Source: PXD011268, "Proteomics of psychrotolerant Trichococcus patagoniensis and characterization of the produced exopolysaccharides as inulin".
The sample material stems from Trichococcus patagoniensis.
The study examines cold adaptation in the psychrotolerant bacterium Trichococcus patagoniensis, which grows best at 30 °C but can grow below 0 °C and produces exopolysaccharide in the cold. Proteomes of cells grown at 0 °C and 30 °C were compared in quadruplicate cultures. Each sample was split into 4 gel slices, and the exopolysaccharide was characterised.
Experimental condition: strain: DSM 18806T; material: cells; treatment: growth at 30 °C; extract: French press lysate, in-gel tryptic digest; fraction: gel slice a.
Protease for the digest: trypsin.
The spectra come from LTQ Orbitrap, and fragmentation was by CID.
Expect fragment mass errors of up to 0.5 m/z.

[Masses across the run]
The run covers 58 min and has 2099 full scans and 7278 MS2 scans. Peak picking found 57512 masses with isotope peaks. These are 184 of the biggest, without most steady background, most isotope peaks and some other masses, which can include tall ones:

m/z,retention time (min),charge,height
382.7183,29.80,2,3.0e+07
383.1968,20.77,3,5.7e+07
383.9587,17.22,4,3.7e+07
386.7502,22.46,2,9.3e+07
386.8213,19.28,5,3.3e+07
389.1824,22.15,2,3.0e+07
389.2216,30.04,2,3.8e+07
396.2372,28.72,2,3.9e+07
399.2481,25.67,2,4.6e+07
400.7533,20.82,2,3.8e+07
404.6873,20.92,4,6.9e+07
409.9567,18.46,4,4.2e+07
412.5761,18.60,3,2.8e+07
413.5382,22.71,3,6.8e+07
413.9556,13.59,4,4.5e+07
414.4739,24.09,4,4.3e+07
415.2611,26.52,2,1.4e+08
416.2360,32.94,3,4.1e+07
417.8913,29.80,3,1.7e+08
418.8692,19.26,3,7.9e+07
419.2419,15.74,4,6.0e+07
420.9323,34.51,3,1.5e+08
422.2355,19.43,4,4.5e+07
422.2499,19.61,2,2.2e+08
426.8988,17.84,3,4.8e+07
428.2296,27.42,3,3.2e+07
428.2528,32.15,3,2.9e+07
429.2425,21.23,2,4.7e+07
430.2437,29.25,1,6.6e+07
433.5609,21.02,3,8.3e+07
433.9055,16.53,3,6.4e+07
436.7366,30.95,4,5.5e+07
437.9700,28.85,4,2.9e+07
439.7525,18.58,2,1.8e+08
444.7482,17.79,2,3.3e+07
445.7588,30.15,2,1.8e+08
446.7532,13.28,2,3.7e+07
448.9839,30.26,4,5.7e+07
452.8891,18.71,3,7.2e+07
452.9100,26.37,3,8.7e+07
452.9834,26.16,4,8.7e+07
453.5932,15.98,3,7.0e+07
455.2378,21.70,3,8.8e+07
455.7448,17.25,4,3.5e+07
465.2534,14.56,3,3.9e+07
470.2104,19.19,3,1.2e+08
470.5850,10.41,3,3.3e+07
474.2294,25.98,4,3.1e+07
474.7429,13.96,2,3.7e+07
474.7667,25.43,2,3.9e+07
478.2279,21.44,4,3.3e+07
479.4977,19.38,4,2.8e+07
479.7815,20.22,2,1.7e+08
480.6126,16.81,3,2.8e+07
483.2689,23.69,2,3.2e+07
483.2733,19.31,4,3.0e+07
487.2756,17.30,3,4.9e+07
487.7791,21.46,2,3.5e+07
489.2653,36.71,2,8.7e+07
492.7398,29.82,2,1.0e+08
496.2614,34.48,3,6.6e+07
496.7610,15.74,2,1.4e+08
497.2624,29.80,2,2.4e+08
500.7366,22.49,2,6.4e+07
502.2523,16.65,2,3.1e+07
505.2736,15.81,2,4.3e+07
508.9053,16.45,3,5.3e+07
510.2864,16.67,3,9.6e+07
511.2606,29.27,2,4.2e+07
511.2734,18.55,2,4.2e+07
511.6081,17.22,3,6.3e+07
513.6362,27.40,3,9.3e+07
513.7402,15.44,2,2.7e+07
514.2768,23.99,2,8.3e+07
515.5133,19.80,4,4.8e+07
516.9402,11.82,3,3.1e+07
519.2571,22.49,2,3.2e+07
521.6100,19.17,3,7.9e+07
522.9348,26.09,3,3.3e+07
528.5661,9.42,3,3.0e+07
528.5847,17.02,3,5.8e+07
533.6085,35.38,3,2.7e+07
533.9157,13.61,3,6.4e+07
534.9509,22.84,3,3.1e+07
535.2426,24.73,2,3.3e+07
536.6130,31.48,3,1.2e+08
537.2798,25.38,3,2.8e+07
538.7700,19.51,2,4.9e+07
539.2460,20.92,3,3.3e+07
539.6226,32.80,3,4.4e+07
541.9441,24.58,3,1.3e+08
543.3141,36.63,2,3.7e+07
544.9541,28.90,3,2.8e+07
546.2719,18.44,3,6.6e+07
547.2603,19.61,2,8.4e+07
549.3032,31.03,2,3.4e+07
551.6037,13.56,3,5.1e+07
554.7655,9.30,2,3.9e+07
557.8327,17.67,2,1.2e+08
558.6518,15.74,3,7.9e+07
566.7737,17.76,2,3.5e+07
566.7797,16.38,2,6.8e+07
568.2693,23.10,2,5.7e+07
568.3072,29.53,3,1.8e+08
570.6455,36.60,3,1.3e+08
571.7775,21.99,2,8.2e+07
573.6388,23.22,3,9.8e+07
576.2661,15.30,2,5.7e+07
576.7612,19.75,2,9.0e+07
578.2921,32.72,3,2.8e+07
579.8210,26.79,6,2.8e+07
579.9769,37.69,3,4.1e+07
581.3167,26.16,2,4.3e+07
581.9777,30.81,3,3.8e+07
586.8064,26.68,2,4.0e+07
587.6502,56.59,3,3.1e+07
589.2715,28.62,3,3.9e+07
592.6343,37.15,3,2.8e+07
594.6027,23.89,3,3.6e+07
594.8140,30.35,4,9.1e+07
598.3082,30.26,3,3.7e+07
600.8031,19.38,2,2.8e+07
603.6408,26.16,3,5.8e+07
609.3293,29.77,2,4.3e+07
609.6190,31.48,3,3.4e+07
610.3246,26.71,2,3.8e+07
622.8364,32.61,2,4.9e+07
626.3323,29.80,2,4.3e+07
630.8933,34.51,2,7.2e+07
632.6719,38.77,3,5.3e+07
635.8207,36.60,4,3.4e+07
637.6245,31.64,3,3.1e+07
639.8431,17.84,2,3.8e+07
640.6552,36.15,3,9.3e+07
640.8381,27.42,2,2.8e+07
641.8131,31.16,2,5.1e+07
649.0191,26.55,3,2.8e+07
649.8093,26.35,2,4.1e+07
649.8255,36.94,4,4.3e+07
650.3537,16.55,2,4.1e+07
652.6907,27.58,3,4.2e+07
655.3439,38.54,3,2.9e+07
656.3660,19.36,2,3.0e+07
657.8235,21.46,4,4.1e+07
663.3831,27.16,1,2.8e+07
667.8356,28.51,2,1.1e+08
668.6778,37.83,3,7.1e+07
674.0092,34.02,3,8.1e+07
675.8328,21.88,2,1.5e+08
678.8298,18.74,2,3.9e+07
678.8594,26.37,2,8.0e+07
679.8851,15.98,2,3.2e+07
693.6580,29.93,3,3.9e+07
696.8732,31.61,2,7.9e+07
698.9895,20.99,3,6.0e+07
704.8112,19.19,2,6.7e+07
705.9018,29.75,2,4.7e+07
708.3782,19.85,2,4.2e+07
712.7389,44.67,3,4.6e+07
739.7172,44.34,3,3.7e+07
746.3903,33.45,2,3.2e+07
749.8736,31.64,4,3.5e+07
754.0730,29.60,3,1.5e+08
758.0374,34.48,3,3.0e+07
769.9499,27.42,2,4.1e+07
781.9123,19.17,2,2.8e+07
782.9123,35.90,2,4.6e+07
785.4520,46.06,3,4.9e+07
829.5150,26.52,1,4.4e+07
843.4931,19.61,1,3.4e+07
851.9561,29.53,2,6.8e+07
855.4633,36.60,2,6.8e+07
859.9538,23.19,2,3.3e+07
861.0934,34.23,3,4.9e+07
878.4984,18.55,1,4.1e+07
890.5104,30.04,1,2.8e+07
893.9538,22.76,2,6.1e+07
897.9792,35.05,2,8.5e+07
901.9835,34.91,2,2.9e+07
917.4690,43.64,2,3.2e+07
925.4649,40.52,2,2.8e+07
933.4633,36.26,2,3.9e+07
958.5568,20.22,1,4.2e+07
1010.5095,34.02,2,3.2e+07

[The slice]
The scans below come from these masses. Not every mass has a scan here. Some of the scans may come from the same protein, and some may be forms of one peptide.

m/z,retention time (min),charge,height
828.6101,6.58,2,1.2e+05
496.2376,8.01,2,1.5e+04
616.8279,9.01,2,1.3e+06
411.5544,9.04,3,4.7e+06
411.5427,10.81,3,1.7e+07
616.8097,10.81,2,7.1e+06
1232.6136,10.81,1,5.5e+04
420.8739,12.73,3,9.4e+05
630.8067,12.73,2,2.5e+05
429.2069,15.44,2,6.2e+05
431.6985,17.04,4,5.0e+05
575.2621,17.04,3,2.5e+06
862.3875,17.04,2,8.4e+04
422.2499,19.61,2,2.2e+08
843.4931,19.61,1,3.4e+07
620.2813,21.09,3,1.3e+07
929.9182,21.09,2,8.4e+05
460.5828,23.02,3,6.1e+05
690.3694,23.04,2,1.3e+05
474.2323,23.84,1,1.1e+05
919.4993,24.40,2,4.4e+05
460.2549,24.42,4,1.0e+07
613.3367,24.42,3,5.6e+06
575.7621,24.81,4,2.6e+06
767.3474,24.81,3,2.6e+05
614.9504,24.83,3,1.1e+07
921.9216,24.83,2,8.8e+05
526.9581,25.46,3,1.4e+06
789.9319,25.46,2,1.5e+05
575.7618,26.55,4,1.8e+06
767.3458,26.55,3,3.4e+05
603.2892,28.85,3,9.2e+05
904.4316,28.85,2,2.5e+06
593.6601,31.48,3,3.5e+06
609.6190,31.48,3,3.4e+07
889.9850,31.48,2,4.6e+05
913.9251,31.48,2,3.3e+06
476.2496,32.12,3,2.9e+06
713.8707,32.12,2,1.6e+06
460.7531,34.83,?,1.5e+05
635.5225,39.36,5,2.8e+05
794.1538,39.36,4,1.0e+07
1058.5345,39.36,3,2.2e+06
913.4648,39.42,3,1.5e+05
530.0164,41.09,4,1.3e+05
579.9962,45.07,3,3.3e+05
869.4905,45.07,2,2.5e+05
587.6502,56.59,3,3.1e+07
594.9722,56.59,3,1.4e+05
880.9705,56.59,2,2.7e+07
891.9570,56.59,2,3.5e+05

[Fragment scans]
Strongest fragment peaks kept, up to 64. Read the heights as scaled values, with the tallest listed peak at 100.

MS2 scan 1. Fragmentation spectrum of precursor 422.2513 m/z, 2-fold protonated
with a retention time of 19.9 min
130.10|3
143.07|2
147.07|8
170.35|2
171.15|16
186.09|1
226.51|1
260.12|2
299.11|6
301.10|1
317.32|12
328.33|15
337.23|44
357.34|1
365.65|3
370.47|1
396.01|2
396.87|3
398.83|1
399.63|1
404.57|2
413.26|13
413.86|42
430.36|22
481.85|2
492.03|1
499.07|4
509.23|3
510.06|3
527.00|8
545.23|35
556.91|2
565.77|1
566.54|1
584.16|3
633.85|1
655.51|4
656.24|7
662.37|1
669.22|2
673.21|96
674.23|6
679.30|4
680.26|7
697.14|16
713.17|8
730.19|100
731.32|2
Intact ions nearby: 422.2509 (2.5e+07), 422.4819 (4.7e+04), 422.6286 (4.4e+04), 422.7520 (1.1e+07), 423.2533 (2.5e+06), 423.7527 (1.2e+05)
Sequence: LGQDIGIK, confident
Source protein: Aldehyde-alcohol dehydrogenase (C8U37_1337, A0A2T5I843)
Peak assignments:
y1-NH3 130.10
y1 147.07
b2 171.15
y2 260.12
y3 317.32
y6-H2O^2+ 328.33
y6^2+ 337.23
y7^2+ 365.65
b4-H2O 396.01
precursor-H2O^2+ 413.26
y4 430.36
b5-H2O 509.23
b5-NH3 510.06
y5 545.23
b6 584.16
y6-NH3 656.24
y6 673.21
y6 iso1 674.23
b7-H2O 679.30
b7-NH3 680.26
b7 697.14
y7-NH3 713.17
y7 730.19
y7 iso1 731.32

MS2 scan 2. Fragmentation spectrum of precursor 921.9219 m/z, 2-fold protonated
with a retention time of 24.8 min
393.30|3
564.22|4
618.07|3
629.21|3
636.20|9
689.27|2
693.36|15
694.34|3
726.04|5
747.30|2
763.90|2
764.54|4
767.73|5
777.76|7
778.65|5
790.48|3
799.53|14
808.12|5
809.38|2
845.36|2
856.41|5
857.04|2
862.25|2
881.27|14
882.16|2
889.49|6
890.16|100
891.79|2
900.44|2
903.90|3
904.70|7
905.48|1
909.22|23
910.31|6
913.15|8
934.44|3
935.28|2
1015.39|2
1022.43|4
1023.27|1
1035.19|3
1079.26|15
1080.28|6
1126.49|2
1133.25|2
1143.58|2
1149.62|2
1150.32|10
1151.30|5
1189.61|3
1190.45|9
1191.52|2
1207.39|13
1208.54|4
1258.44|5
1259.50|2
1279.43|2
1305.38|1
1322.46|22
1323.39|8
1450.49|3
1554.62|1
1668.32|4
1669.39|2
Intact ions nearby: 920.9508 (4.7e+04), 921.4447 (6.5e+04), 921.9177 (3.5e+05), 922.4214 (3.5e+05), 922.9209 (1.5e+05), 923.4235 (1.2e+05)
Sequence: MNFKDQGITDEM(ox)LER, confident
Source protein: Aldehyde-alcohol dehydrogenase (C8U37_1337, A0A2T5I843)
Peak assignments:
y4 564.22
b5-H2O 618.07
b5 636.20
y5 693.36
y5 iso1 694.34
y13^2+ 799.53
y6 808.12
y14^2+ 856.41
y7 909.22
y7 iso1 910.31
b8 934.44
b8 iso1 935.28
y8 1022.43
y8 iso1 1023.27
b9 1035.19
y9 1079.26
y9 iso1 1080.28
b10 1150.32
b10 iso1 1151.30
y10-NH3 1190.45
y10-NH3 iso1 1191.52
y10 1207.39
y10 iso1 1208.54
b11 1279.43
y11 1322.46
y11 iso1 1323.39
y12 1450.49

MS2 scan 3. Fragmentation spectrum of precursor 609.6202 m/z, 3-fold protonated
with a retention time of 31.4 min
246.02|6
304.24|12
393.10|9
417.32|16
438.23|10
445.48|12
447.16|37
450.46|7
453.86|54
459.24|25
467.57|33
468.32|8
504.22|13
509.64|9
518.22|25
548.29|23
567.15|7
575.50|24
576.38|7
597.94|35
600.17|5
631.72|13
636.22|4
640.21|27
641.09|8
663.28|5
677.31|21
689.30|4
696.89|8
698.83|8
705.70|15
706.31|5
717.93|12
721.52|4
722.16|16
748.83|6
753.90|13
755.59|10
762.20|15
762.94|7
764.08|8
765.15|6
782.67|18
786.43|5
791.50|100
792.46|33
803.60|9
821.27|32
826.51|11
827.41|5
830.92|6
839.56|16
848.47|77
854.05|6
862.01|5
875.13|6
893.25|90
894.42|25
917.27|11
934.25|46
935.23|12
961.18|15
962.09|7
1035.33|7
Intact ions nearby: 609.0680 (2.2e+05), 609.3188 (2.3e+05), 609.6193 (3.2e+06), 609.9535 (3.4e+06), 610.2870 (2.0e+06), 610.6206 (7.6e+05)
Against scan 2, this peptide measures about 15.99 Da lighter. Shared peaks include that scan's b5, b8 and b9. Shifted by that mass, divided by the ion's charge: scan 2's y4 to 548.29, y5 to 677.31, y7 to 893.25, y13^2+ to 791.50, y14^2+ to 848.47.
Sequence: MNFKDQGITDEMLER, confident
Source protein: Aldehyde-alcohol dehydrogenase (C8U37_1337, A0A2T5I843)
Peak assignments:
b2 246.02
y2 304.24
b3 393.10
y3 417.32
y7^2+ 447.16
b8^2+ 467.57
b4-NH3 or y8^2+ 504.22
b9^2+ 518.22
y4 548.29
b5 636.22
b11^2+ 640.21
y5 677.31
b12-H2O^2+ 696.89
b12^2+ 705.70
y12^2+ 717.93
b13^2+ 762.20
y13^2+ 791.50
b7 821.27
y14-H2O^2+ 839.56
y14^2+ 848.47
y7 893.25
y7 iso1 894.42
b8 934.25
b8 iso1 935.23
b9 1035.33

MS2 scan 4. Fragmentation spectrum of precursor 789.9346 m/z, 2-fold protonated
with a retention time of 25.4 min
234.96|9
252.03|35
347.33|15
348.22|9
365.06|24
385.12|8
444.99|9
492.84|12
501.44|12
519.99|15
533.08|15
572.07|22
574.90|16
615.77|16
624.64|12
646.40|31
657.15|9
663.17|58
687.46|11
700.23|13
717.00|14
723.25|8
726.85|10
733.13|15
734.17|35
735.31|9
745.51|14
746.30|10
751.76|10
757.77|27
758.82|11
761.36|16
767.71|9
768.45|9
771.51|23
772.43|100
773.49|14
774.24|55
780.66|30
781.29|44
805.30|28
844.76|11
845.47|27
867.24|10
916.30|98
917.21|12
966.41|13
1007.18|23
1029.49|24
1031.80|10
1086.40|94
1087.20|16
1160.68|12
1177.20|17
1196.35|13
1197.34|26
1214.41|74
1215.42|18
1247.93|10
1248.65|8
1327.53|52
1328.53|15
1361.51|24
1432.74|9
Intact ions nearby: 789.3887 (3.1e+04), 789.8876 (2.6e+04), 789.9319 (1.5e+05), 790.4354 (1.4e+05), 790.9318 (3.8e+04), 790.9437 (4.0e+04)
Sequence: NHLQGIAASDGIAIAK, confident
Source protein: Phosphoenolpyruvate-protein phosphotransferase (C8U37_10192, A0A2T5IR09)
Peak assignments:
b2-NH3 234.96
b2 252.03
b3 365.06
y4-NH3 385.12
b4 492.84
b5-NH3 533.08
y6 572.07
b6 663.17
b7-NH3 or b15^2+ 717.00
b7 734.17
b7 iso1 735.31
y8 774.24
precursor-H2O^2+ 780.66
b8 805.30
y9 845.47
y10 916.30
y10 iso1 917.21
b10 1007.18
y11 1029.49
y12 1086.40
y12 iso1 1087.20
y13 1214.41
y13 iso1 1215.42
y14 1327.53
y14 iso1 1328.53
b14 1361.51
b15 1432.74

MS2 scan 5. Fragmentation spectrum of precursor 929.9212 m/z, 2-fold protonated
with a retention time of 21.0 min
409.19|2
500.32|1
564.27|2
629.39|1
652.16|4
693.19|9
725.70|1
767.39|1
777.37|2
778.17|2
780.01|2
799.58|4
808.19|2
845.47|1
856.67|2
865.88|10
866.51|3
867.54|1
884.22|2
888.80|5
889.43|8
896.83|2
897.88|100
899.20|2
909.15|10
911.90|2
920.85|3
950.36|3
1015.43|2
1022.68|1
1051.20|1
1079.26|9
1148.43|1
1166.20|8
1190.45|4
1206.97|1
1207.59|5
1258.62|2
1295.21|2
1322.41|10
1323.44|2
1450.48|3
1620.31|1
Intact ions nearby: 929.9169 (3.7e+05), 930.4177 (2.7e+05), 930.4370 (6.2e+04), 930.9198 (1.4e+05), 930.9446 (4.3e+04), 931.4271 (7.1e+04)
Compared with scan 2, this peptide measures about 16.00 Da heavier. Shared peaks include scan 2's y5, y6, y7, y9, y10, y11, y12 and y13^2+. Moved by the same mass: that scan's b5 to 652.16, b8 to 950.36, b10 to 1166.20.
Sequence: M(ox)NFKDQGITDEM(ox)LER, confident
Source protein: Aldehyde-alcohol dehydrogenase (C8U37_1337, A0A2T5I843)
Peak assignments:
b3 409.19
y4 564.27
b5 652.16
y5 693.19
b13^2+ 778.17
y13^2+ 799.58
y6 808.19
y7 909.15
precursor-H2O^2+ 920.85
b8 950.36
y9 1079.26
b10 1166.20
y10-NH3 1190.45
y10 1207.59
y11 1322.41
y11 iso1 1323.44
y12 1450.48

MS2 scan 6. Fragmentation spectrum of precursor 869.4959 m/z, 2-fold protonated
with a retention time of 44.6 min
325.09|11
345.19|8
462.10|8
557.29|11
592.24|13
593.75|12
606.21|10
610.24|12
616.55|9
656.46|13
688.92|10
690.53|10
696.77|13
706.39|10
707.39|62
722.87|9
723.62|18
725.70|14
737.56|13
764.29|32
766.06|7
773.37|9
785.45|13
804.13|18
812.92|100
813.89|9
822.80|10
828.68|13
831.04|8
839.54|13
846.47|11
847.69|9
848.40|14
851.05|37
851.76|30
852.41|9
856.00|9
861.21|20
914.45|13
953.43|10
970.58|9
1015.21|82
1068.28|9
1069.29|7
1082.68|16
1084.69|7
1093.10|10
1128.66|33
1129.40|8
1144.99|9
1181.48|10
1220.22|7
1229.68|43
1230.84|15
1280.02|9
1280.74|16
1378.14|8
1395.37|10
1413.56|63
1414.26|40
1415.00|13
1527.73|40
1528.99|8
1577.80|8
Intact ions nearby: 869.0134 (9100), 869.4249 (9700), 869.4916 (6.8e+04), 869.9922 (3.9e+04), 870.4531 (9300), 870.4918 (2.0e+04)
Sequence: IPNPSTITEEVIVVAR, confident
Source protein: Phosphoenolpyruvate-protein phosphotransferase (C8U37_10192, A0A2T5IR09)
Peak assignments:
b3 325.09
y3 345.19
y5 557.29
b6-H2O 592.24
b6 610.24
y6 656.46
b7-NH3 706.39
y13^2+ 707.39
b7 723.62
y14^2+ 764.29
y7 785.45
y15^2+ 812.92
y8 914.45
b9 953.43
y9 1015.21
b10 1082.68
y10 1128.66
b11 1181.48
y11 1229.68
y11 iso1 1230.84
y13 1413.56
y14 1527.73

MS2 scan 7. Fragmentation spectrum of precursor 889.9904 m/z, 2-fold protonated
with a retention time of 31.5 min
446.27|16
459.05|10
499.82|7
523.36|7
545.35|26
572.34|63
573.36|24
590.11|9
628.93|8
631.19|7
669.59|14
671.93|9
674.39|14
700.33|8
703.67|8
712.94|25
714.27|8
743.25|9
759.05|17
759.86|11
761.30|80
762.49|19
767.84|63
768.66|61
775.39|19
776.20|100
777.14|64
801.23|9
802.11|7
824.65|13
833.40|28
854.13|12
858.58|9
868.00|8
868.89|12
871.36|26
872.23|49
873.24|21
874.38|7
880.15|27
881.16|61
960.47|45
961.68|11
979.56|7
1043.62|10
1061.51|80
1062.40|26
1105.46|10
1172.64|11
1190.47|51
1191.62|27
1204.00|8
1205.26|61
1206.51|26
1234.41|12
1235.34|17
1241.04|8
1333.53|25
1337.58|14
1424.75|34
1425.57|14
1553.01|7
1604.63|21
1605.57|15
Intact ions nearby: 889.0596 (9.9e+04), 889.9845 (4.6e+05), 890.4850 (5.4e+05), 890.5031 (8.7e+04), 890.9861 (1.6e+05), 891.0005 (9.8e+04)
Sequence: LLQSFETAKSEVSAIR, confident
Source protein: Phosphoenolpyruvate-protein phosphotransferase (C8U37_10192, A0A2T5IR09)
Peak assignments:
y4 446.27
y5 545.35
b5-NH3 572.34
b5-NH3 iso1 573.36
y12^2+ 669.59
y6 674.39
b6-H2O 700.33
y13^2+ 712.94
y7-H2O 743.25
y7 761.30
y7 iso1 762.49
b7-H2O 801.23
y15^2+ 833.40
y8-H2O 871.36
precursor-H2O^2+ 881.16
y9 960.47
y10 1061.51
y10 iso1 1062.40
b10 1105.46
y11 1190.47
y11 iso1 1191.62
b11 1234.41
b12 1333.53
y12 1337.58
y13 1424.75
y13 iso1 1425.57
b15 1604.63
b15 iso1 1605.57

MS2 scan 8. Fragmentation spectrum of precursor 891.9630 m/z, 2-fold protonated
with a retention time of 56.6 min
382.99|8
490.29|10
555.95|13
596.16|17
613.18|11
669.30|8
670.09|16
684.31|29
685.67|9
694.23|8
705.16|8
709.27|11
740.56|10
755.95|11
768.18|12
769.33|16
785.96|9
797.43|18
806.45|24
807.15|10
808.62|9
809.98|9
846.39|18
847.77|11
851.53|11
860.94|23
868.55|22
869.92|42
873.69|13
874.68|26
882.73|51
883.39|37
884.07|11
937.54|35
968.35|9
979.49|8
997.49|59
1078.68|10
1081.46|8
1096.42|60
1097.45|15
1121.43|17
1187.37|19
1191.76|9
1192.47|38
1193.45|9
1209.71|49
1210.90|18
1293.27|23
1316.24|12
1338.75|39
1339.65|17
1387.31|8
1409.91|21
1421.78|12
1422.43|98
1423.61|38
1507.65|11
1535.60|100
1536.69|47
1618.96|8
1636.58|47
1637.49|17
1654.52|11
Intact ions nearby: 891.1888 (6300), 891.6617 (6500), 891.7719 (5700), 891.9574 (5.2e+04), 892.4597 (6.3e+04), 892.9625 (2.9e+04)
Sequence: GNTTAELVEALATEITK + a sodium ion in place of a proton (+21.982 Da) (site open), probable
Source protein: Aldehyde-alcohol dehydrogenase (C8U37_1337, A0A2T5I843)
Peak assignments:
y4 490.29
b6-H2O 555.95
b7-H2O 669.30
b7-NH3 or y12^2+ 670.09
y14^2+ 755.95
b8-H2O 768.18
b8-NH3 769.33
y15^2+ 806.45
y8 846.39
precursor-H2O^2+ 882.73
b9 937.54
y9-H2O 979.49
y9 997.49
y10 1096.42
y10 iso1 1097.45
b11 1121.43
b12 1192.47
b12 iso1 1193.45
y11 1209.71
y11 iso1 1210.90
y12 1338.75
y12 iso1 1339.65
b14 1422.43
b14 iso1 1423.61
b15 1535.60
b15 iso1 1536.69
b16 1636.58
b16 iso1 1637.49

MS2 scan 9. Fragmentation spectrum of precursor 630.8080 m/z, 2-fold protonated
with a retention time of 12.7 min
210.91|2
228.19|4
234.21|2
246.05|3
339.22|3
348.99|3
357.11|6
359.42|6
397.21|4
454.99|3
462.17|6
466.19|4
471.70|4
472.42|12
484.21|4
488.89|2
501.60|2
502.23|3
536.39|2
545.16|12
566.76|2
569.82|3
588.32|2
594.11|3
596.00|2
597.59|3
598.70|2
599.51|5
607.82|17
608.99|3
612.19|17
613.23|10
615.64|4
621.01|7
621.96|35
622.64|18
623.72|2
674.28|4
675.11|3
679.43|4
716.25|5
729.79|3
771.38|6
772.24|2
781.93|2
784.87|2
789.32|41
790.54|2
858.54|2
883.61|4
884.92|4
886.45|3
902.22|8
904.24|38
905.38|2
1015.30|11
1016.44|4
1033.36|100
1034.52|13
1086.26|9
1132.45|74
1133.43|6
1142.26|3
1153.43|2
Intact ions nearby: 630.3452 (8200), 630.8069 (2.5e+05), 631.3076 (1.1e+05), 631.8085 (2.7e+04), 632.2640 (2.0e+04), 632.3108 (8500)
Sequence: KVEDS(fo)EGEIAR, probable
Source protein: Phosphoenolpyruvate-protein phosphotransferase (C8U37_10192, A0A2T5IR09)
Peak assignments:
y2 246.05
b3-H2O 339.22
b3 357.11
b4-NH3 454.99
b4 472.42
y5 545.16
y10^2+ 566.76
precursor-H2O^2+ 621.96
precursor-NH3^2+ 622.64
y6 674.28
b6 716.25
y7-H2O 771.38
y7 789.32
y8-H2O 886.45
b8 902.22
y8 904.24
y8 iso1 905.38
b9 1015.30
y9 1033.36
y9 iso1 1034.52
b10 1086.26
y10 1132.45
y10 iso1 1133.43

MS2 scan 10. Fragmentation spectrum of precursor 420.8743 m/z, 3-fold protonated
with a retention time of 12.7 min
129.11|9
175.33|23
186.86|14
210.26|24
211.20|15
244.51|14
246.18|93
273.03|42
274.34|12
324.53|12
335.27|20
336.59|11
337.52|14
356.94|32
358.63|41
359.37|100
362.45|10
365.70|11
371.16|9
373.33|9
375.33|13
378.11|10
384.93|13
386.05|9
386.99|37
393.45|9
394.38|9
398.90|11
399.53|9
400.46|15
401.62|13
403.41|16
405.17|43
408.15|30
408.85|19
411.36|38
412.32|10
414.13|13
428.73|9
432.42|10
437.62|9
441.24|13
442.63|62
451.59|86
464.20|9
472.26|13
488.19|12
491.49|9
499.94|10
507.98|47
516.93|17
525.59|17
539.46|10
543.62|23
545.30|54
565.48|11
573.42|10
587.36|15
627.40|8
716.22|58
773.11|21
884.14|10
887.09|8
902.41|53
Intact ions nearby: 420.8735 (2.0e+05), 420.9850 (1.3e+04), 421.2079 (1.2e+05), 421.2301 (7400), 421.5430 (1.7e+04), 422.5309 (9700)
Same neutral mass as scan 9, at another charge and at about the same time. Recurring here: that scan's b4, b6, b8, y2 and y5.
Sequence: KVEDS(fo)EGEIAR, probable
Source protein: Phosphoenolpyruvate-protein phosphotransferase (C8U37_10192, A0A2T5IR09)
Peak assignments:
y1 175.33
b2-H2O 210.26
y2 246.18
y5^2+ 273.03
b6^2+ 358.63
y3 359.37
b7^2+ 386.99
b8^2+ 451.59
b4 472.26
y4 488.19
y5 545.30
b5 587.36
b6 716.22
b8 902.41

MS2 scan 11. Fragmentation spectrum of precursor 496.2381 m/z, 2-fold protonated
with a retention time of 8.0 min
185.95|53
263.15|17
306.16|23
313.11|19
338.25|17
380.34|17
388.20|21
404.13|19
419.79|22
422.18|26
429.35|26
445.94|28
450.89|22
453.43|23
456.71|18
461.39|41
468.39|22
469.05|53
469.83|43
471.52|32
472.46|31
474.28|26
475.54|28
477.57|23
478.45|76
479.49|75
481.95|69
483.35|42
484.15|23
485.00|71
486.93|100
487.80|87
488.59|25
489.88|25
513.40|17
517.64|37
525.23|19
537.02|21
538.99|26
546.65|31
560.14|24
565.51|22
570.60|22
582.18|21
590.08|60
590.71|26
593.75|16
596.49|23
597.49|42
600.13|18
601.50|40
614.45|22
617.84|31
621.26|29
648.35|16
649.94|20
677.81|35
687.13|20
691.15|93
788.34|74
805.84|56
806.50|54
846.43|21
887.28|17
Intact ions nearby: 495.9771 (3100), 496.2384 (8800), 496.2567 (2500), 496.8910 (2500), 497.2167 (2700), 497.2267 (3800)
Sequence: NADTVTADGK, probable
Source protein: Phosphoenolpyruvate-protein phosphotransferase (C8U37_10192, A0A2T5IR09)
Peak assignments:
b2 185.95
precursor-H2O^2+ 486.93
y6 590.08
y7 691.15
b8 788.34
y8 806.50

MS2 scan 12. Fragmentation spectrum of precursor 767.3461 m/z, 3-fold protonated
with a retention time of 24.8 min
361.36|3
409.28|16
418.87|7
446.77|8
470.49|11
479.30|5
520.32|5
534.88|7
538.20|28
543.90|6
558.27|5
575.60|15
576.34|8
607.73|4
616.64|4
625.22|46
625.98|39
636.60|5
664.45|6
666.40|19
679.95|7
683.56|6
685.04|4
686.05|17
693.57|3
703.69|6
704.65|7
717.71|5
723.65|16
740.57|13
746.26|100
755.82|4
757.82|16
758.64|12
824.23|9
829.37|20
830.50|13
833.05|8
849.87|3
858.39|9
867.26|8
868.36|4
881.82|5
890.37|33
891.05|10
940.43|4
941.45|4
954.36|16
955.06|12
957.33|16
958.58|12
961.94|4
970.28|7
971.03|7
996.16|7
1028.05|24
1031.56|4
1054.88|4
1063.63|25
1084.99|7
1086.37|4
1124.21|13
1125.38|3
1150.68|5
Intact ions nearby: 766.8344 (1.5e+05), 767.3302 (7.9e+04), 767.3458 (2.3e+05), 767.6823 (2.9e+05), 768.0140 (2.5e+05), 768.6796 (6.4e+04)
Against scan 3, the neutral mass is about 473.18 Da heavier. Shifted by that mass, divided by the ion's charge: that scan's y12^2+ to 954.36 (y16^2+ here), y13^2+ to 1028.05 (y17^2+ here), y14^2+ to 1084.99 (y18^2+ here).
Sequence: MNFKDQGITDEM(ox)LERDADR, confident
Source protein: Aldehyde-alcohol dehydrogenase (C8U37_1337, A0A2T5I843)
Peak assignments:
y3 361.36
y9^2+ or b10^2+ 575.60
y17^3+ 686.05
y12^2+ 740.57
b6-H2O 746.26
y14^2+ 833.05
y15^2+ 890.37
y16^2+ 954.36
y17^2+ 1028.05
b18^2+ 1063.63
y18^2+ 1084.99

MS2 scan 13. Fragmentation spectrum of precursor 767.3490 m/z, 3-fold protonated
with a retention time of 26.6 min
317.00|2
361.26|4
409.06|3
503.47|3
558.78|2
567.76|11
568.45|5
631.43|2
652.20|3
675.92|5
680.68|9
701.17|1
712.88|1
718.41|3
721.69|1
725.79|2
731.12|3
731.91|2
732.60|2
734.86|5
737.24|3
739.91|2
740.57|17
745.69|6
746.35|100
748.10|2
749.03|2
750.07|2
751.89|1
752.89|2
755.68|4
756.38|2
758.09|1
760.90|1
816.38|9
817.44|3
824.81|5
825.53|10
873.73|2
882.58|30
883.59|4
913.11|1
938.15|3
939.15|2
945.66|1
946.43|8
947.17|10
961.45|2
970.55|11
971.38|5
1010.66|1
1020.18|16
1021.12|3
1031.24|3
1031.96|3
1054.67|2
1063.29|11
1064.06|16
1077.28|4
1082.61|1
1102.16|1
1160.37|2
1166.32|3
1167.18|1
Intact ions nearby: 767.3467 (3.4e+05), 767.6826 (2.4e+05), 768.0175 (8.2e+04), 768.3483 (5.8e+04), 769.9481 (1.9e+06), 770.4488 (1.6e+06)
Compared with scan 5, the neutral mass is about 441.20 Da heavier. Shared peaks include that scan's b3, b5 and b10. Shifted by that mass, divided by the ion's charge: that scan's y13^2+ to 1020.18 (y17^2+ here).
Sequence: M(ox)NFKDQGITDEMLERDADR, confident
Source protein: Aldehyde-alcohol dehydrogenase (C8U37_1337, A0A2T5I843)
Peak assignments:
y3 361.26
b3 409.06
y9^2+ 567.76
y16^3+ 631.43
b5 652.20
y11^2+ 675.92
y17^3+ 680.68
y18^3+ 718.41
y12^2+ 732.60
y14^2+ 824.81
y15^2+ 882.58
y16^2+ 946.43
b16^2+ 970.55
y17^2+ 1020.18
b18^2+ 1063.29
b10 1166.32
b10 iso1 1167.18

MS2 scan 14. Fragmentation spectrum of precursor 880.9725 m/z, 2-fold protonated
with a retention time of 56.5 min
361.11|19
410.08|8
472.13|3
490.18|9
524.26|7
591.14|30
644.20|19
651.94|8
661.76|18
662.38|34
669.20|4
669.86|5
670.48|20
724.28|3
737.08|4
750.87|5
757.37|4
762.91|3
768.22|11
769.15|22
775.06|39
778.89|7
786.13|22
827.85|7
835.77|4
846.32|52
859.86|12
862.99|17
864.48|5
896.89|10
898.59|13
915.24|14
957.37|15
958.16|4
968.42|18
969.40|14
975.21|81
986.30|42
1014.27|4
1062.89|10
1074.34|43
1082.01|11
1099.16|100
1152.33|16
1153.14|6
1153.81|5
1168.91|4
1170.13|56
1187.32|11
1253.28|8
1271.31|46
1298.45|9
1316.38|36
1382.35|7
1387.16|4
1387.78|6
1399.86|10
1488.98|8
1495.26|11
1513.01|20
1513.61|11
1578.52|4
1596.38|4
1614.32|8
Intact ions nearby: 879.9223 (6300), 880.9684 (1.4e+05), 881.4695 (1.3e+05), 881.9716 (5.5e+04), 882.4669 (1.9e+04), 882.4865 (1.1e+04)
Compared with scan 8, the neutral mass is about 21.98 Da lighter. Recurring here: scan 8's y4 and y8. Shifted by that mass: that scan's b9 to 915.24, b11 to 1099.16, b12 to 1170.13, b15 to 1513.61, y9 to 975.21.
Sequence: GNTTAELVEALATEITK, confident
Source protein: Aldehyde-alcohol dehydrogenase (C8U37_1337, A0A2T5I843)
Peak assignments:
y3 361.11
y4-H2O 472.13
y4 490.18
y5 591.14
y6-H2O 644.20
y6 662.38
b7-H2O 669.20
b7-NH3 669.86
b8-H2O 768.22
b8-NH3 769.15
y7 775.06
b8 786.13
y8 846.32
b9 915.24
y9-H2O 957.37
b10-H2O 968.42
b10-H2O iso1 969.40
y9 975.21
b10 986.30
y10 1074.34
b11 1099.16
b12-H2O 1152.33
b12-H2O iso1 1153.14
b12 1170.13
y11 1187.32
b13-H2O 1253.28
b13 1271.31
y12-H2O 1298.45
y12 1316.38
b14-H2O 1382.35
b15 1513.61
b16-H2O 1596.38

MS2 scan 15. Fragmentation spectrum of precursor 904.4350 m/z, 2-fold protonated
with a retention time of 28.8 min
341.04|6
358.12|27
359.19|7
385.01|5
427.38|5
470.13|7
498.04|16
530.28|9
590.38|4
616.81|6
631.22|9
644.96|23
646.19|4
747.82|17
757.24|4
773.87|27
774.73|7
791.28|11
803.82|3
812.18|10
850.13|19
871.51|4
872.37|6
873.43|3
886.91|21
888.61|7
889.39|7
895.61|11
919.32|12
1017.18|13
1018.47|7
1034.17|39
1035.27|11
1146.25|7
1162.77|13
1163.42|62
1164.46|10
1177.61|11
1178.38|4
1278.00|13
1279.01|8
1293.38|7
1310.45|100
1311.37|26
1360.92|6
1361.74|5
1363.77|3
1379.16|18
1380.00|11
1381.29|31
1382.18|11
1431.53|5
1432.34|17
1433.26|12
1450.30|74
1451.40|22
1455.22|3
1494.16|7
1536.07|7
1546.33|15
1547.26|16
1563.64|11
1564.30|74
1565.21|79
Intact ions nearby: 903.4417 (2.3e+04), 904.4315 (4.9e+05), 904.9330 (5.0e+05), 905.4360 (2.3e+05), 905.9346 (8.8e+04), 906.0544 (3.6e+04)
Sequence: LAELAFEDQC(cam)TTANPK, confident
Source protein: Aldehyde-alcohol dehydrogenase (C8U37_1337, A0A2T5I843)
Peak assignments:
y3-NH3 341.04
y3 358.12
y3 iso1 359.19
a5 470.13
b5 498.04
y5 530.28
y6 631.22
b6 644.96
y13^2+ 747.82
y7 791.28
y14^2+ 812.18
b8 889.39
y8 919.32
b9 1017.18
y9 1034.17
y9 iso1 1035.27
y10-NH3 1146.25
y10 1163.42
y10 iso1 1164.46
y11-NH3 1293.38
y11 1310.45
y11 iso1 1311.37
b12 1379.16
b12 iso1 1380.00
y12 1381.29
y12 iso1 1382.18
b13-H2O 1432.34
b13-H2O iso1 1433.26
b13 1450.30
b13 iso1 1451.40
b14-H2O 1546.33
b14-NH3 1547.26
b14 1564.30
b14 iso1 1565.21

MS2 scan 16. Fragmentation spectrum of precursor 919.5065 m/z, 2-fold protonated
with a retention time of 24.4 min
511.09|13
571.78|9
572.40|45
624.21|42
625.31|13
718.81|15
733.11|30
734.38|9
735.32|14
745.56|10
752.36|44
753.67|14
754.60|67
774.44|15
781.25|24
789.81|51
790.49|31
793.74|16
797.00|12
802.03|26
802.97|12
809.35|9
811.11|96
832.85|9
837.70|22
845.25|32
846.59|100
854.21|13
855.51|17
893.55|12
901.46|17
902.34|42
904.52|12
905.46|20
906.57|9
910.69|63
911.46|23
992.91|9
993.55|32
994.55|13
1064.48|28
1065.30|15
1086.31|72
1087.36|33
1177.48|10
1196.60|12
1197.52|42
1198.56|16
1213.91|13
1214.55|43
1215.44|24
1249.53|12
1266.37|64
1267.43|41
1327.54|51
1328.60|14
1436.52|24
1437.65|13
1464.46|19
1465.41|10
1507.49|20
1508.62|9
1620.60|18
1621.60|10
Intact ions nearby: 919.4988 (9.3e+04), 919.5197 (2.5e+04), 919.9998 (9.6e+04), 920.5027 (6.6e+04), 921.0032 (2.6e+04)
Relative to scan 4, the neutral mass is about 259.14 Da heavier. Recurring here: that scan's y6, y8, y9, y12, y13 and y14. Shifted by that mass: that scan's b2 to 511.09 (b4 here), b3 to 624.21 (b5 here), b4 to 752.36 (b6 here), b7 to 993.55 (b9 here), b8 to 1064.48 (b10 here).
Sequence: MKNHLQGIAASDGIAIAK, confident
Source protein: Phosphoenolpyruvate-protein phosphotransferase (C8U37_10192, A0A2T5IR09)
Peak assignments:
b4 511.09
y6 572.40
b5 624.21
b5 iso1 625.31
y15^2+ 733.11
b6-H2O 734.38
b6-NH3 735.32
b6 752.36
b15^2+ 754.60
y8 774.44
a7 781.25
y16^2+ 789.81
b7 809.35
b16^2+ 811.11
y9 845.25
b17^2+ 846.59
y17^2+ 854.21
b8-H2O 904.52
b8-NH3 905.46
b8-NH3 iso1 906.57
precursor-H2O^2+ 910.69
b9 993.55
b9 iso1 994.55
b10 1064.48
b10 iso1 1065.30
y12 1086.31
y12 iso1 1087.36
y13-H2O 1196.60
y13 1214.55
y13 iso1 1215.44
b12-NH3 1249.53
b12 1266.37
b12 iso1 1267.43
y14 1327.54
y14 iso1 1328.60
b14 1436.52
b14 iso1 1437.65
y15 1464.46
y15 iso1 1465.41
b15 1507.49
b15 iso1 1508.62
b16 1620.60
b16 iso1 1621.60

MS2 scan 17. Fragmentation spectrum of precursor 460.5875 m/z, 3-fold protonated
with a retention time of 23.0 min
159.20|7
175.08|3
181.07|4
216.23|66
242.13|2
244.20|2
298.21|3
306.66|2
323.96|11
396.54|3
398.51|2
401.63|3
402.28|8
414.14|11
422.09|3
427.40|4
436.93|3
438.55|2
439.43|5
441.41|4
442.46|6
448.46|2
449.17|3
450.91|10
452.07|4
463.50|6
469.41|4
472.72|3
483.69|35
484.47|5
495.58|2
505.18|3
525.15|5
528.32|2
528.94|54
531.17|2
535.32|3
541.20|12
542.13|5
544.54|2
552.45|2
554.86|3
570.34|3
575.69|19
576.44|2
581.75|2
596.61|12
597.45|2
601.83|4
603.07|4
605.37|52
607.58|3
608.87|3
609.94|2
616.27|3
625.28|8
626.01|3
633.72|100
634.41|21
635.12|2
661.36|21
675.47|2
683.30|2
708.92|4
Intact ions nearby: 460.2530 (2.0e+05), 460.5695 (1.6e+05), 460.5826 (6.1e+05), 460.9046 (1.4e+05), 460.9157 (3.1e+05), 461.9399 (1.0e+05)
Against scan 1, this peptide measures about 536.25 Da heavier. Moved by the same mass, divided by the ion's charge: that scan's y1 to 683.30 (y5 here), y6^2+ to 605.37 (y10^2+ here), y7^2+ to 633.72 (y11^2+ here).
Sequence: LGQDIGIKM(ox)NFK, probable
Source protein: Aldehyde-alcohol dehydrogenase (C8U37_1337, A0A2T5I843)
Peak assignments:
b4 414.14
y8^2+ 483.69
y9^2+ 541.20
y10^2+ 605.37
y11-NH3^2+ or y11-H2O^2+ 625.28
y11^2+ 633.72
y5 683.30

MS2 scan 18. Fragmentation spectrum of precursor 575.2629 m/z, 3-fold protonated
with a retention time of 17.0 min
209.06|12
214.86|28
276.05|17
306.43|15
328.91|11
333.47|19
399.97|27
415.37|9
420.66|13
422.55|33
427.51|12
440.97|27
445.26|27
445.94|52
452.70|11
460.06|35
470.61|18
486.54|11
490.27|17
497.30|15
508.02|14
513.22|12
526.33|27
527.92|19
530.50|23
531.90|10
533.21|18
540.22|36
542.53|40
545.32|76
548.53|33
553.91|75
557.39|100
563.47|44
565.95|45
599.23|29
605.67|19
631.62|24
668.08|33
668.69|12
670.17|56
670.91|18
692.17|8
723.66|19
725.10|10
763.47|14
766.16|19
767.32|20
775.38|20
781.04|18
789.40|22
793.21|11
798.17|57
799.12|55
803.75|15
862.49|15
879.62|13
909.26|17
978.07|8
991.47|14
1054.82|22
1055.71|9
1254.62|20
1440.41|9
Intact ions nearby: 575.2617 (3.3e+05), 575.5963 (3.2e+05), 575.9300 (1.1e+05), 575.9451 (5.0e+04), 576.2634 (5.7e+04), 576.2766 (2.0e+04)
Sequence: KAEEFSSM(ox)QAEWHK, confident
Source protein: Phosphoenolpyruvate-protein phosphotransferase (C8U37_10192, A0A2T5IR09)
Peak assignments:
b3 328.91
b9^2+ 527.92
b10^2+ 563.47
y4 599.23
y5 670.17
b6 692.17
b13^2+ or y13-H2O^2+ 789.40
y6 or y13^2+ 798.17
b11 1254.62
b12 1440.41

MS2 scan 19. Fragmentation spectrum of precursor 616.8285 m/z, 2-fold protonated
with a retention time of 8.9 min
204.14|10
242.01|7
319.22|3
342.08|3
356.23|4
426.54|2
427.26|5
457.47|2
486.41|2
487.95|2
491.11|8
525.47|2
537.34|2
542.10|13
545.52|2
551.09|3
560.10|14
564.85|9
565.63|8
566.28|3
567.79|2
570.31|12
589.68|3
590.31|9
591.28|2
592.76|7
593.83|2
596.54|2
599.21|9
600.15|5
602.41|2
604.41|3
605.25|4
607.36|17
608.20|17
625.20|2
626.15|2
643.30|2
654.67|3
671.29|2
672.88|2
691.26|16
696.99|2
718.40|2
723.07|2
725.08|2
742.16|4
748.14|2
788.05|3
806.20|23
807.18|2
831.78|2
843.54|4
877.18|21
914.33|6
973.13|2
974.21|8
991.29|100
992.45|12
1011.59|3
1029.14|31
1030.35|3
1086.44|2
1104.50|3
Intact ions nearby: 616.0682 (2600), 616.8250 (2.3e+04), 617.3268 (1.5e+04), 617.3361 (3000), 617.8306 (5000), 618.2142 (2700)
Compared with scan 11, the neutral mass is about 241.18 Da heavier. The peaks in common include scan 11's y6, y7 and y8. Shifted by that mass: scan 11's b2 to 427.26 (b4 here), b8 to 1029.14 (b10 here).
Sequence: LKNADTVTADGK, confident
Source protein: Phosphoenolpyruvate-protein phosphotransferase (C8U37_10192, A0A2T5IR09)
Peak assignments:
y2 204.14
b2 242.01
y3 319.22
b3 356.23
b4 427.26
y5 491.11
b5 542.10
y11^2+ 560.10
y6 590.31
y6 iso1 591.28
b6-H2O 625.20
y7 691.26
b7 742.16
y8 806.20
y8 iso1 807.18
y9 877.18
b9 914.33
y10-NH3 974.21
y10 991.29
y10 iso1 992.45
b10 1029.14

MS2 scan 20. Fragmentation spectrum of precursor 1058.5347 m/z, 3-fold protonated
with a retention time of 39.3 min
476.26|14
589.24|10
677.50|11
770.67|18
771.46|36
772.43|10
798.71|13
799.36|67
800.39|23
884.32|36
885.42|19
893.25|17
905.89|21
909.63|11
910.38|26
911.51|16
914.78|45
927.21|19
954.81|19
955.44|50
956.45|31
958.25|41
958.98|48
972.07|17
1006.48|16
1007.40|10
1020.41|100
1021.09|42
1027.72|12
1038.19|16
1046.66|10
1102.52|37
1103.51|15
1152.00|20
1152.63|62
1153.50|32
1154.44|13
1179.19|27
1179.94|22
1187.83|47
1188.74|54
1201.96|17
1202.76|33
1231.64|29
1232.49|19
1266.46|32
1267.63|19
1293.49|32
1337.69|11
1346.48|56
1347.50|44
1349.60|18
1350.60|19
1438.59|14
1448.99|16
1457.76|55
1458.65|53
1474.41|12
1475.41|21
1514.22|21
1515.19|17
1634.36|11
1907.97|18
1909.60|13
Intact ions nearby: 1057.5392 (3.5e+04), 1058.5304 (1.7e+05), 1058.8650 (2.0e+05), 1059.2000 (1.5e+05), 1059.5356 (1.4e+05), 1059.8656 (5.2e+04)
Sequence: DADRLAELAFEDQC(cam)TTANPKQPLISELK, confident
Source protein: Aldehyde-alcohol dehydrogenase (C8U37_1337, A0A2T5I843)
Peak assignments:
y4 476.26
y5 589.24
y14^2+ 770.67
b7 771.46
b7 iso1 772.43
y7 799.36
y7 iso1 800.39
b8 884.32
b8 iso1 885.42
y16^2+ 914.78
b17^2+ 954.81
b9 955.44
b9 iso1 956.45
y25^3+ 958.25
y17^2+ 972.07
y27^3+ 1020.41
b10 1102.52
b10 iso1 1103.51
y10 1152.63
y10 iso1 1153.50
b21-H2O^2+ 1179.19
b21^2+ 1187.83
y21^2+ 1201.96
b11 1231.64
b11 iso1 1232.49
y22^2+ or y11 1266.46
b23^2+ 1293.49
y12 1337.69
b12 1346.48
b12 iso1 1347.50
b24^2+ or y24-H2O^2+ 1349.60
y13 1438.59
b26^2+ 1457.76
b13 1474.41
b27^2+ 1514.22
b17 1907.97

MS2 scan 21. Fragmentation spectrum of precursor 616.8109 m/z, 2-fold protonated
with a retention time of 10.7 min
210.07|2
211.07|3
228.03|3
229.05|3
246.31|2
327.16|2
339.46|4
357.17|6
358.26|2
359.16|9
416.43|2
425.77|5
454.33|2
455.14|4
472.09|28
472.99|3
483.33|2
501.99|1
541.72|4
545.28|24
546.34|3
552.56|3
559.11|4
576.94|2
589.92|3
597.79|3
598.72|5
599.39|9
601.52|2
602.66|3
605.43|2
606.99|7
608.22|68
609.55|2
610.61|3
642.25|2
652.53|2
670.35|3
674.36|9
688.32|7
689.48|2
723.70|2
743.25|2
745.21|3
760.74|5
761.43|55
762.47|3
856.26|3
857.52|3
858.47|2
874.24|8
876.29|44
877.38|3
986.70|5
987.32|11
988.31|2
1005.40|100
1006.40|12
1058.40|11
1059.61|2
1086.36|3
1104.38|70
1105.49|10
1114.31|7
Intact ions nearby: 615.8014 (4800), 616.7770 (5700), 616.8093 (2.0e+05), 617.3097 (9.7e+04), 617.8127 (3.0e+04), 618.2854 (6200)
Against scan 10, this peptide measures about 27.99 Da lighter. The peaks in common include that scan's b4, y3 and y5. Moved by the same mass: scan 10's b5 to 559.11, b6 to 688.32, b8 to 874.24.
Sequence: KVEDSEGEIAR, confident
Source protein: Phosphoenolpyruvate-protein phosphotransferase (C8U37_10192, A0A2T5IR09)
Peak assignments:
b2-H2O 210.07
b2-NH3 211.07
b3 357.17
b3 iso1 358.26
y3 359.16
b4-H2O 454.33
b4-NH3 455.14
b4 472.09
b4 iso1 472.99
y5 545.28
y5 iso1 546.34
b5 559.11
precursor-H2O^2+ 608.22
b6-H2O 670.35
y6 674.36
b6 688.32
b6 iso1 689.48
b7 745.21
y7 761.43
y7 iso1 762.47
b8-H2O 856.26
b8 874.24
y8 876.29
y8 iso1 877.38
b9 987.32
y9 1005.40
y9 iso1 1006.40
b10 1058.40
y10-H2O 1086.36
y10 1104.38
y10 iso1 1105.49

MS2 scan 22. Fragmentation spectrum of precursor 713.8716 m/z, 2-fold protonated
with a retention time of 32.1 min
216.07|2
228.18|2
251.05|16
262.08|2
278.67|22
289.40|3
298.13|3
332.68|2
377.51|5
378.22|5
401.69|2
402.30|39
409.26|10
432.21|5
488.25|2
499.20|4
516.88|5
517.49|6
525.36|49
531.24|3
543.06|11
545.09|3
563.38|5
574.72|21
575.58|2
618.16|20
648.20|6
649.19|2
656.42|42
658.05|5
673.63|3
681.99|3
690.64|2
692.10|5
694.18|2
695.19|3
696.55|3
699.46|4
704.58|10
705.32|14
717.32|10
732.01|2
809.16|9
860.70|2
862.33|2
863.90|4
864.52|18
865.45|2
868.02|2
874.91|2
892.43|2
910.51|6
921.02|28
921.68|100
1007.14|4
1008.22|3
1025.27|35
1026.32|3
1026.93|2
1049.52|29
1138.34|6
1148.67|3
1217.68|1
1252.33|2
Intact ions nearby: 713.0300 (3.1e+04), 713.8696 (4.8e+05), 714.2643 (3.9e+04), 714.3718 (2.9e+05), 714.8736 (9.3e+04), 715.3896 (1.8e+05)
Sequence: DYVKGFVTDIGGR, confident
Source protein: Phosphoenolpyruvate-protein phosphotransferase (C8U37_10192, A0A2T5IR09)
Peak assignments:
a2 251.05
b3 378.22
y4 402.30
y5-H2O 499.20
y10^2+ 525.36
b5-H2O 545.09
y11^2+ 574.72
y6 618.16
y12^2+ 656.42
b6-H2O 692.10
precursor-H2O^2+ 704.58
y7 717.32
b7 809.16
y8 864.52
y8 iso1 865.45
b8 910.51
y9 921.68
b9 1025.27
b9 iso1 1026.32
y10 1049.52
b10 1138.34
y11 1148.67

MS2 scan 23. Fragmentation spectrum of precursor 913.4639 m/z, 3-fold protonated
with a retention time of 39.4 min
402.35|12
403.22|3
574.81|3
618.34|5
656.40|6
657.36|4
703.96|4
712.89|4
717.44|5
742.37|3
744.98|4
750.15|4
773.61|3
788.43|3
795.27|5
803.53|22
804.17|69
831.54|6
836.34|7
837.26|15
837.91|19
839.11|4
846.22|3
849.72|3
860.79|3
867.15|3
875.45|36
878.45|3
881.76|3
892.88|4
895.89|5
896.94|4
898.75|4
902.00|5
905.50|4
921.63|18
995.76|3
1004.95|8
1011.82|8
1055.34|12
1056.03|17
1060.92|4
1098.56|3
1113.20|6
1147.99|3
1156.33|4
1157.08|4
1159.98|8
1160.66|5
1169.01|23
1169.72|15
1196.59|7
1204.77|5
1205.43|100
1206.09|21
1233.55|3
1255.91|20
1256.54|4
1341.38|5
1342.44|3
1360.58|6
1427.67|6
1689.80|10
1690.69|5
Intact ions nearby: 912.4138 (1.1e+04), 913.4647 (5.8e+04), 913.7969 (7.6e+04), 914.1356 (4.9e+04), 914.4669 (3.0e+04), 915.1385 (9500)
Against scan 22, the neutral mass is about 1311.64 Da heavier. Shared peaks include scan 22's y4, y6, y7, y9, y11^2+ and y12^2+. Shifted by that mass: scan 22's b3 to 1689.80 (b15 here).
Sequence: DLTPSDTAQLNRDYVKGFVTDIGGR, confident
Source protein: Phosphoenolpyruvate-protein phosphotransferase (C8U37_10192, A0A2T5IR09)
Peak assignments:
y4 402.35
y4 iso1 403.22
y11^2+ 574.81
y6 618.34
y12^2+ 656.40
y7 717.44
y22^3+ 804.17
y23^3+ 837.91
y24^3+ 875.45
y16^2+ 905.50
y9 921.63
y18^2+ 1004.95
b18^2+ 1011.82
y19^2+ 1056.03
y20^2+ 1113.20
b21^2+ 1169.01
y22^2+ 1205.43
y23^2+ 1255.91
b13 1427.67
b15 1689.80
b15 iso1 1690.69

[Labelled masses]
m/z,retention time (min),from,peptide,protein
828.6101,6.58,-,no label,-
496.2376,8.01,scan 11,NADTVTADGK,Phosphoenolpyruvate-protein phosphotransferase (A0A2T5IR09)
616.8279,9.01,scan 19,LKNADTVTADGK,Phosphoenolpyruvate-protein phosphotransferase (A0A2T5IR09)
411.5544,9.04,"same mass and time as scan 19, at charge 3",LKNADTVTADGK,Phosphoenolpyruvate-protein phosphotransferase (A0A2T5IR09)
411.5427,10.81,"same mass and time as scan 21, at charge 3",KVEDSEGEIAR,Phosphoenolpyruvate-protein phosphotransferase (A0A2T5IR09)
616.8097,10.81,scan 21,KVEDSEGEIAR,Phosphoenolpyruvate-protein phosphotransferase (A0A2T5IR09)
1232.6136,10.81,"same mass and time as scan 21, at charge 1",KVEDSEGEIAR,Phosphoenolpyruvate-protein phosphotransferase (A0A2T5IR09)
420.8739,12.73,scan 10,KVEDS(fo)EGEIAR,Phosphoenolpyruvate-protein phosphotransferase (A0A2T5IR09)
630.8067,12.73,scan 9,KVEDS(fo)EGEIAR,Phosphoenolpyruvate-protein phosphotransferase (A0A2T5IR09)
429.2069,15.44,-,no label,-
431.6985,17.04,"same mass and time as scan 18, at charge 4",KAEEFSSM(ox)QAEWHK,Phosphoenolpyruvate-protein phosphotransferase (A0A2T5IR09)
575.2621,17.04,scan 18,KAEEFSSM(ox)QAEWHK,Phosphoenolpyruvate-protein phosphotransferase (A0A2T5IR09)
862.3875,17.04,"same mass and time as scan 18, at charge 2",KAEEFSSM(ox)QAEWHK,Phosphoenolpyruvate-protein phosphotransferase (A0A2T5IR09)
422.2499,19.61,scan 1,LGQDIGIK,Aldehyde-alcohol dehydrogenase (A0A2T5I843)
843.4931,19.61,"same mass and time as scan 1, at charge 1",LGQDIGIK,Aldehyde-alcohol dehydrogenase (A0A2T5I843)
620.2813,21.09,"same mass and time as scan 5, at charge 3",M(ox)NFKDQGITDEM(ox)LER,Aldehyde-alcohol dehydrogenase (A0A2T5I843)
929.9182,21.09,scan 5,M(ox)NFKDQGITDEM(ox)LER,Aldehyde-alcohol dehydrogenase (A0A2T5I843)
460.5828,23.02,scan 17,LGQDIGIKM(ox)NFK,Aldehyde-alcohol dehydrogenase (A0A2T5I843)
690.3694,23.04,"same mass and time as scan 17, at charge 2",LGQDIGIKM(ox)NFK,Aldehyde-alcohol dehydrogenase (A0A2T5I843)
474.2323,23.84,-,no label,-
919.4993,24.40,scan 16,MKNHLQGIAASDGIAIAK,Phosphoenolpyruvate-protein phosphotransferase (A0A2T5IR09)
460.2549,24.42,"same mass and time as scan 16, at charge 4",MKNHLQGIAASDGIAIAK,Phosphoenolpyruvate-protein phosphotransferase (A0A2T5IR09)
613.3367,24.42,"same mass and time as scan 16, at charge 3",MKNHLQGIAASDGIAIAK,Phosphoenolpyruvate-protein phosphotransferase (A0A2T5IR09)
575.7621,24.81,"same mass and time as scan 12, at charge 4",MNFKDQGITDEM(ox)LERDADR,Aldehyde-alcohol dehydrogenase (A0A2T5I843)
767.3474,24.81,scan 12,MNFKDQGITDEM(ox)LERDADR,Aldehyde-alcohol dehydrogenase (A0A2T5I843)
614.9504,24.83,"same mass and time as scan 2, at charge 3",MNFKDQGITDEM(ox)LER,Aldehyde-alcohol dehydrogenase (A0A2T5I843)
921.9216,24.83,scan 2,MNFKDQGITDEM(ox)LER,Aldehyde-alcohol dehydrogenase (A0A2T5I843)
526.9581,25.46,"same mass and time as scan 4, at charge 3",NHLQGIAASDGIAIAK,Phosphoenolpyruvate-protein phosphotransferase (A0A2T5IR09)
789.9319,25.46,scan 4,NHLQGIAASDGIAIAK,Phosphoenolpyruvate-protein phosphotransferase (A0A2T5IR09)
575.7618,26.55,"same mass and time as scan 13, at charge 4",M(ox)NFKDQGITDEMLERDADR,Aldehyde-alcohol dehydrogenase (A0A2T5I843)
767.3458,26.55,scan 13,M(ox)NFKDQGITDEMLERDADR,Aldehyde-alcohol dehydrogenase (A0A2T5I843)
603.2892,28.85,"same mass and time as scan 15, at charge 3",LAELAFEDQC(cam)TTANPK,Aldehyde-alcohol dehydrogenase (A0A2T5I843)
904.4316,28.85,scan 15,LAELAFEDQC(cam)TTANPK,Aldehyde-alcohol dehydrogenase (A0A2T5I843)
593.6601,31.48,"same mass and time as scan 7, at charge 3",LLQSFETAKSEVSAIR,Phosphoenolpyruvate-protein phosphotransferase (A0A2T5IR09)
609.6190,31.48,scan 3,MNFKDQGITDEMLER,Aldehyde-alcohol dehydrogenase (A0A2T5I843)
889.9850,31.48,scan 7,LLQSFETAKSEVSAIR,Phosphoenolpyruvate-protein phosphotransferase (A0A2T5IR09)
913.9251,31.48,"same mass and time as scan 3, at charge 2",MNFKDQGITDEMLER,Aldehyde-alcohol dehydrogenase (A0A2T5I843)
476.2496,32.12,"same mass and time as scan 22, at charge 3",DYVKGFVTDIGGR,Phosphoenolpyruvate-protein phosphotransferase (A0A2T5IR09)
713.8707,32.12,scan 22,DYVKGFVTDIGGR,Phosphoenolpyruvate-protein phosphotransferase (A0A2T5IR09)
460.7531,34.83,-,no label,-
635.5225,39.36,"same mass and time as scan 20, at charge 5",DADRLAELAFEDQC(cam)TTANPKQPLISELK,Aldehyde-alcohol dehydrogenase (A0A2T5I843)
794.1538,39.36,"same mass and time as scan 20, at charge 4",DADRLAELAFEDQC(cam)TTANPKQPLISELK,Aldehyde-alcohol dehydrogenase (A0A2T5I843)
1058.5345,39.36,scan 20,DADRLAELAFEDQC(cam)TTANPKQPLISELK,Aldehyde-alcohol dehydrogenase (A0A2T5I843)
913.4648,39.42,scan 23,DLTPSDTAQLNRDYVKGFVTDIGGR,Phosphoenolpyruvate-protein phosphotransferase (A0A2T5IR09)
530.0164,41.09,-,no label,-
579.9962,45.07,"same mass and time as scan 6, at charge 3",IPNPSTITEEVIVVAR,Phosphoenolpyruvate-protein phosphotransferase (A0A2T5IR09)
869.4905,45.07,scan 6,IPNPSTITEEVIVVAR,Phosphoenolpyruvate-protein phosphotransferase (A0A2T5IR09)
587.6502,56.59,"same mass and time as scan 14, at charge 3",GNTTAELVEALATEITK,Aldehyde-alcohol dehydrogenase (A0A2T5I843)
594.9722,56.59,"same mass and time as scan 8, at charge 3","GNTTAELVEALATEITK plus a sodium ion in place of a proton (+21.982 Da), site not determined",Aldehyde-alcohol dehydrogenase (A0A2T5I843)
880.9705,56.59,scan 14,GNTTAELVEALATEITK,Aldehyde-alcohol dehydrogenase (A0A2T5I843)
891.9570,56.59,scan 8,GNTTAELVEALATEITK with a sodium ion in place of a proton (+21.982 Da); the site is not settled,Aldehyde-alcohol dehydrogenase (A0A2T5I843)

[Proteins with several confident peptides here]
- Scans 1, 2, 3, 5, 8, 12, 13, 14, 15, 17 and 20: 7 peptides of Aldehyde-alcohol dehydrogenase (C8U37_1337, A0A2T5I843). These scans cover residues 791-858 of its 867 residues.
- Scans 4, 6, 7, 9, 10, 11, 16, 18, 19, 21, 22 and 23: 10 peptides of Phosphoenolpyruvate-protein phosphotransferase (C8U37_10192, A0A2T5IR09). These scans cover residues 1-18, 33-59, 148-188 and 244-269 of its 577 residues.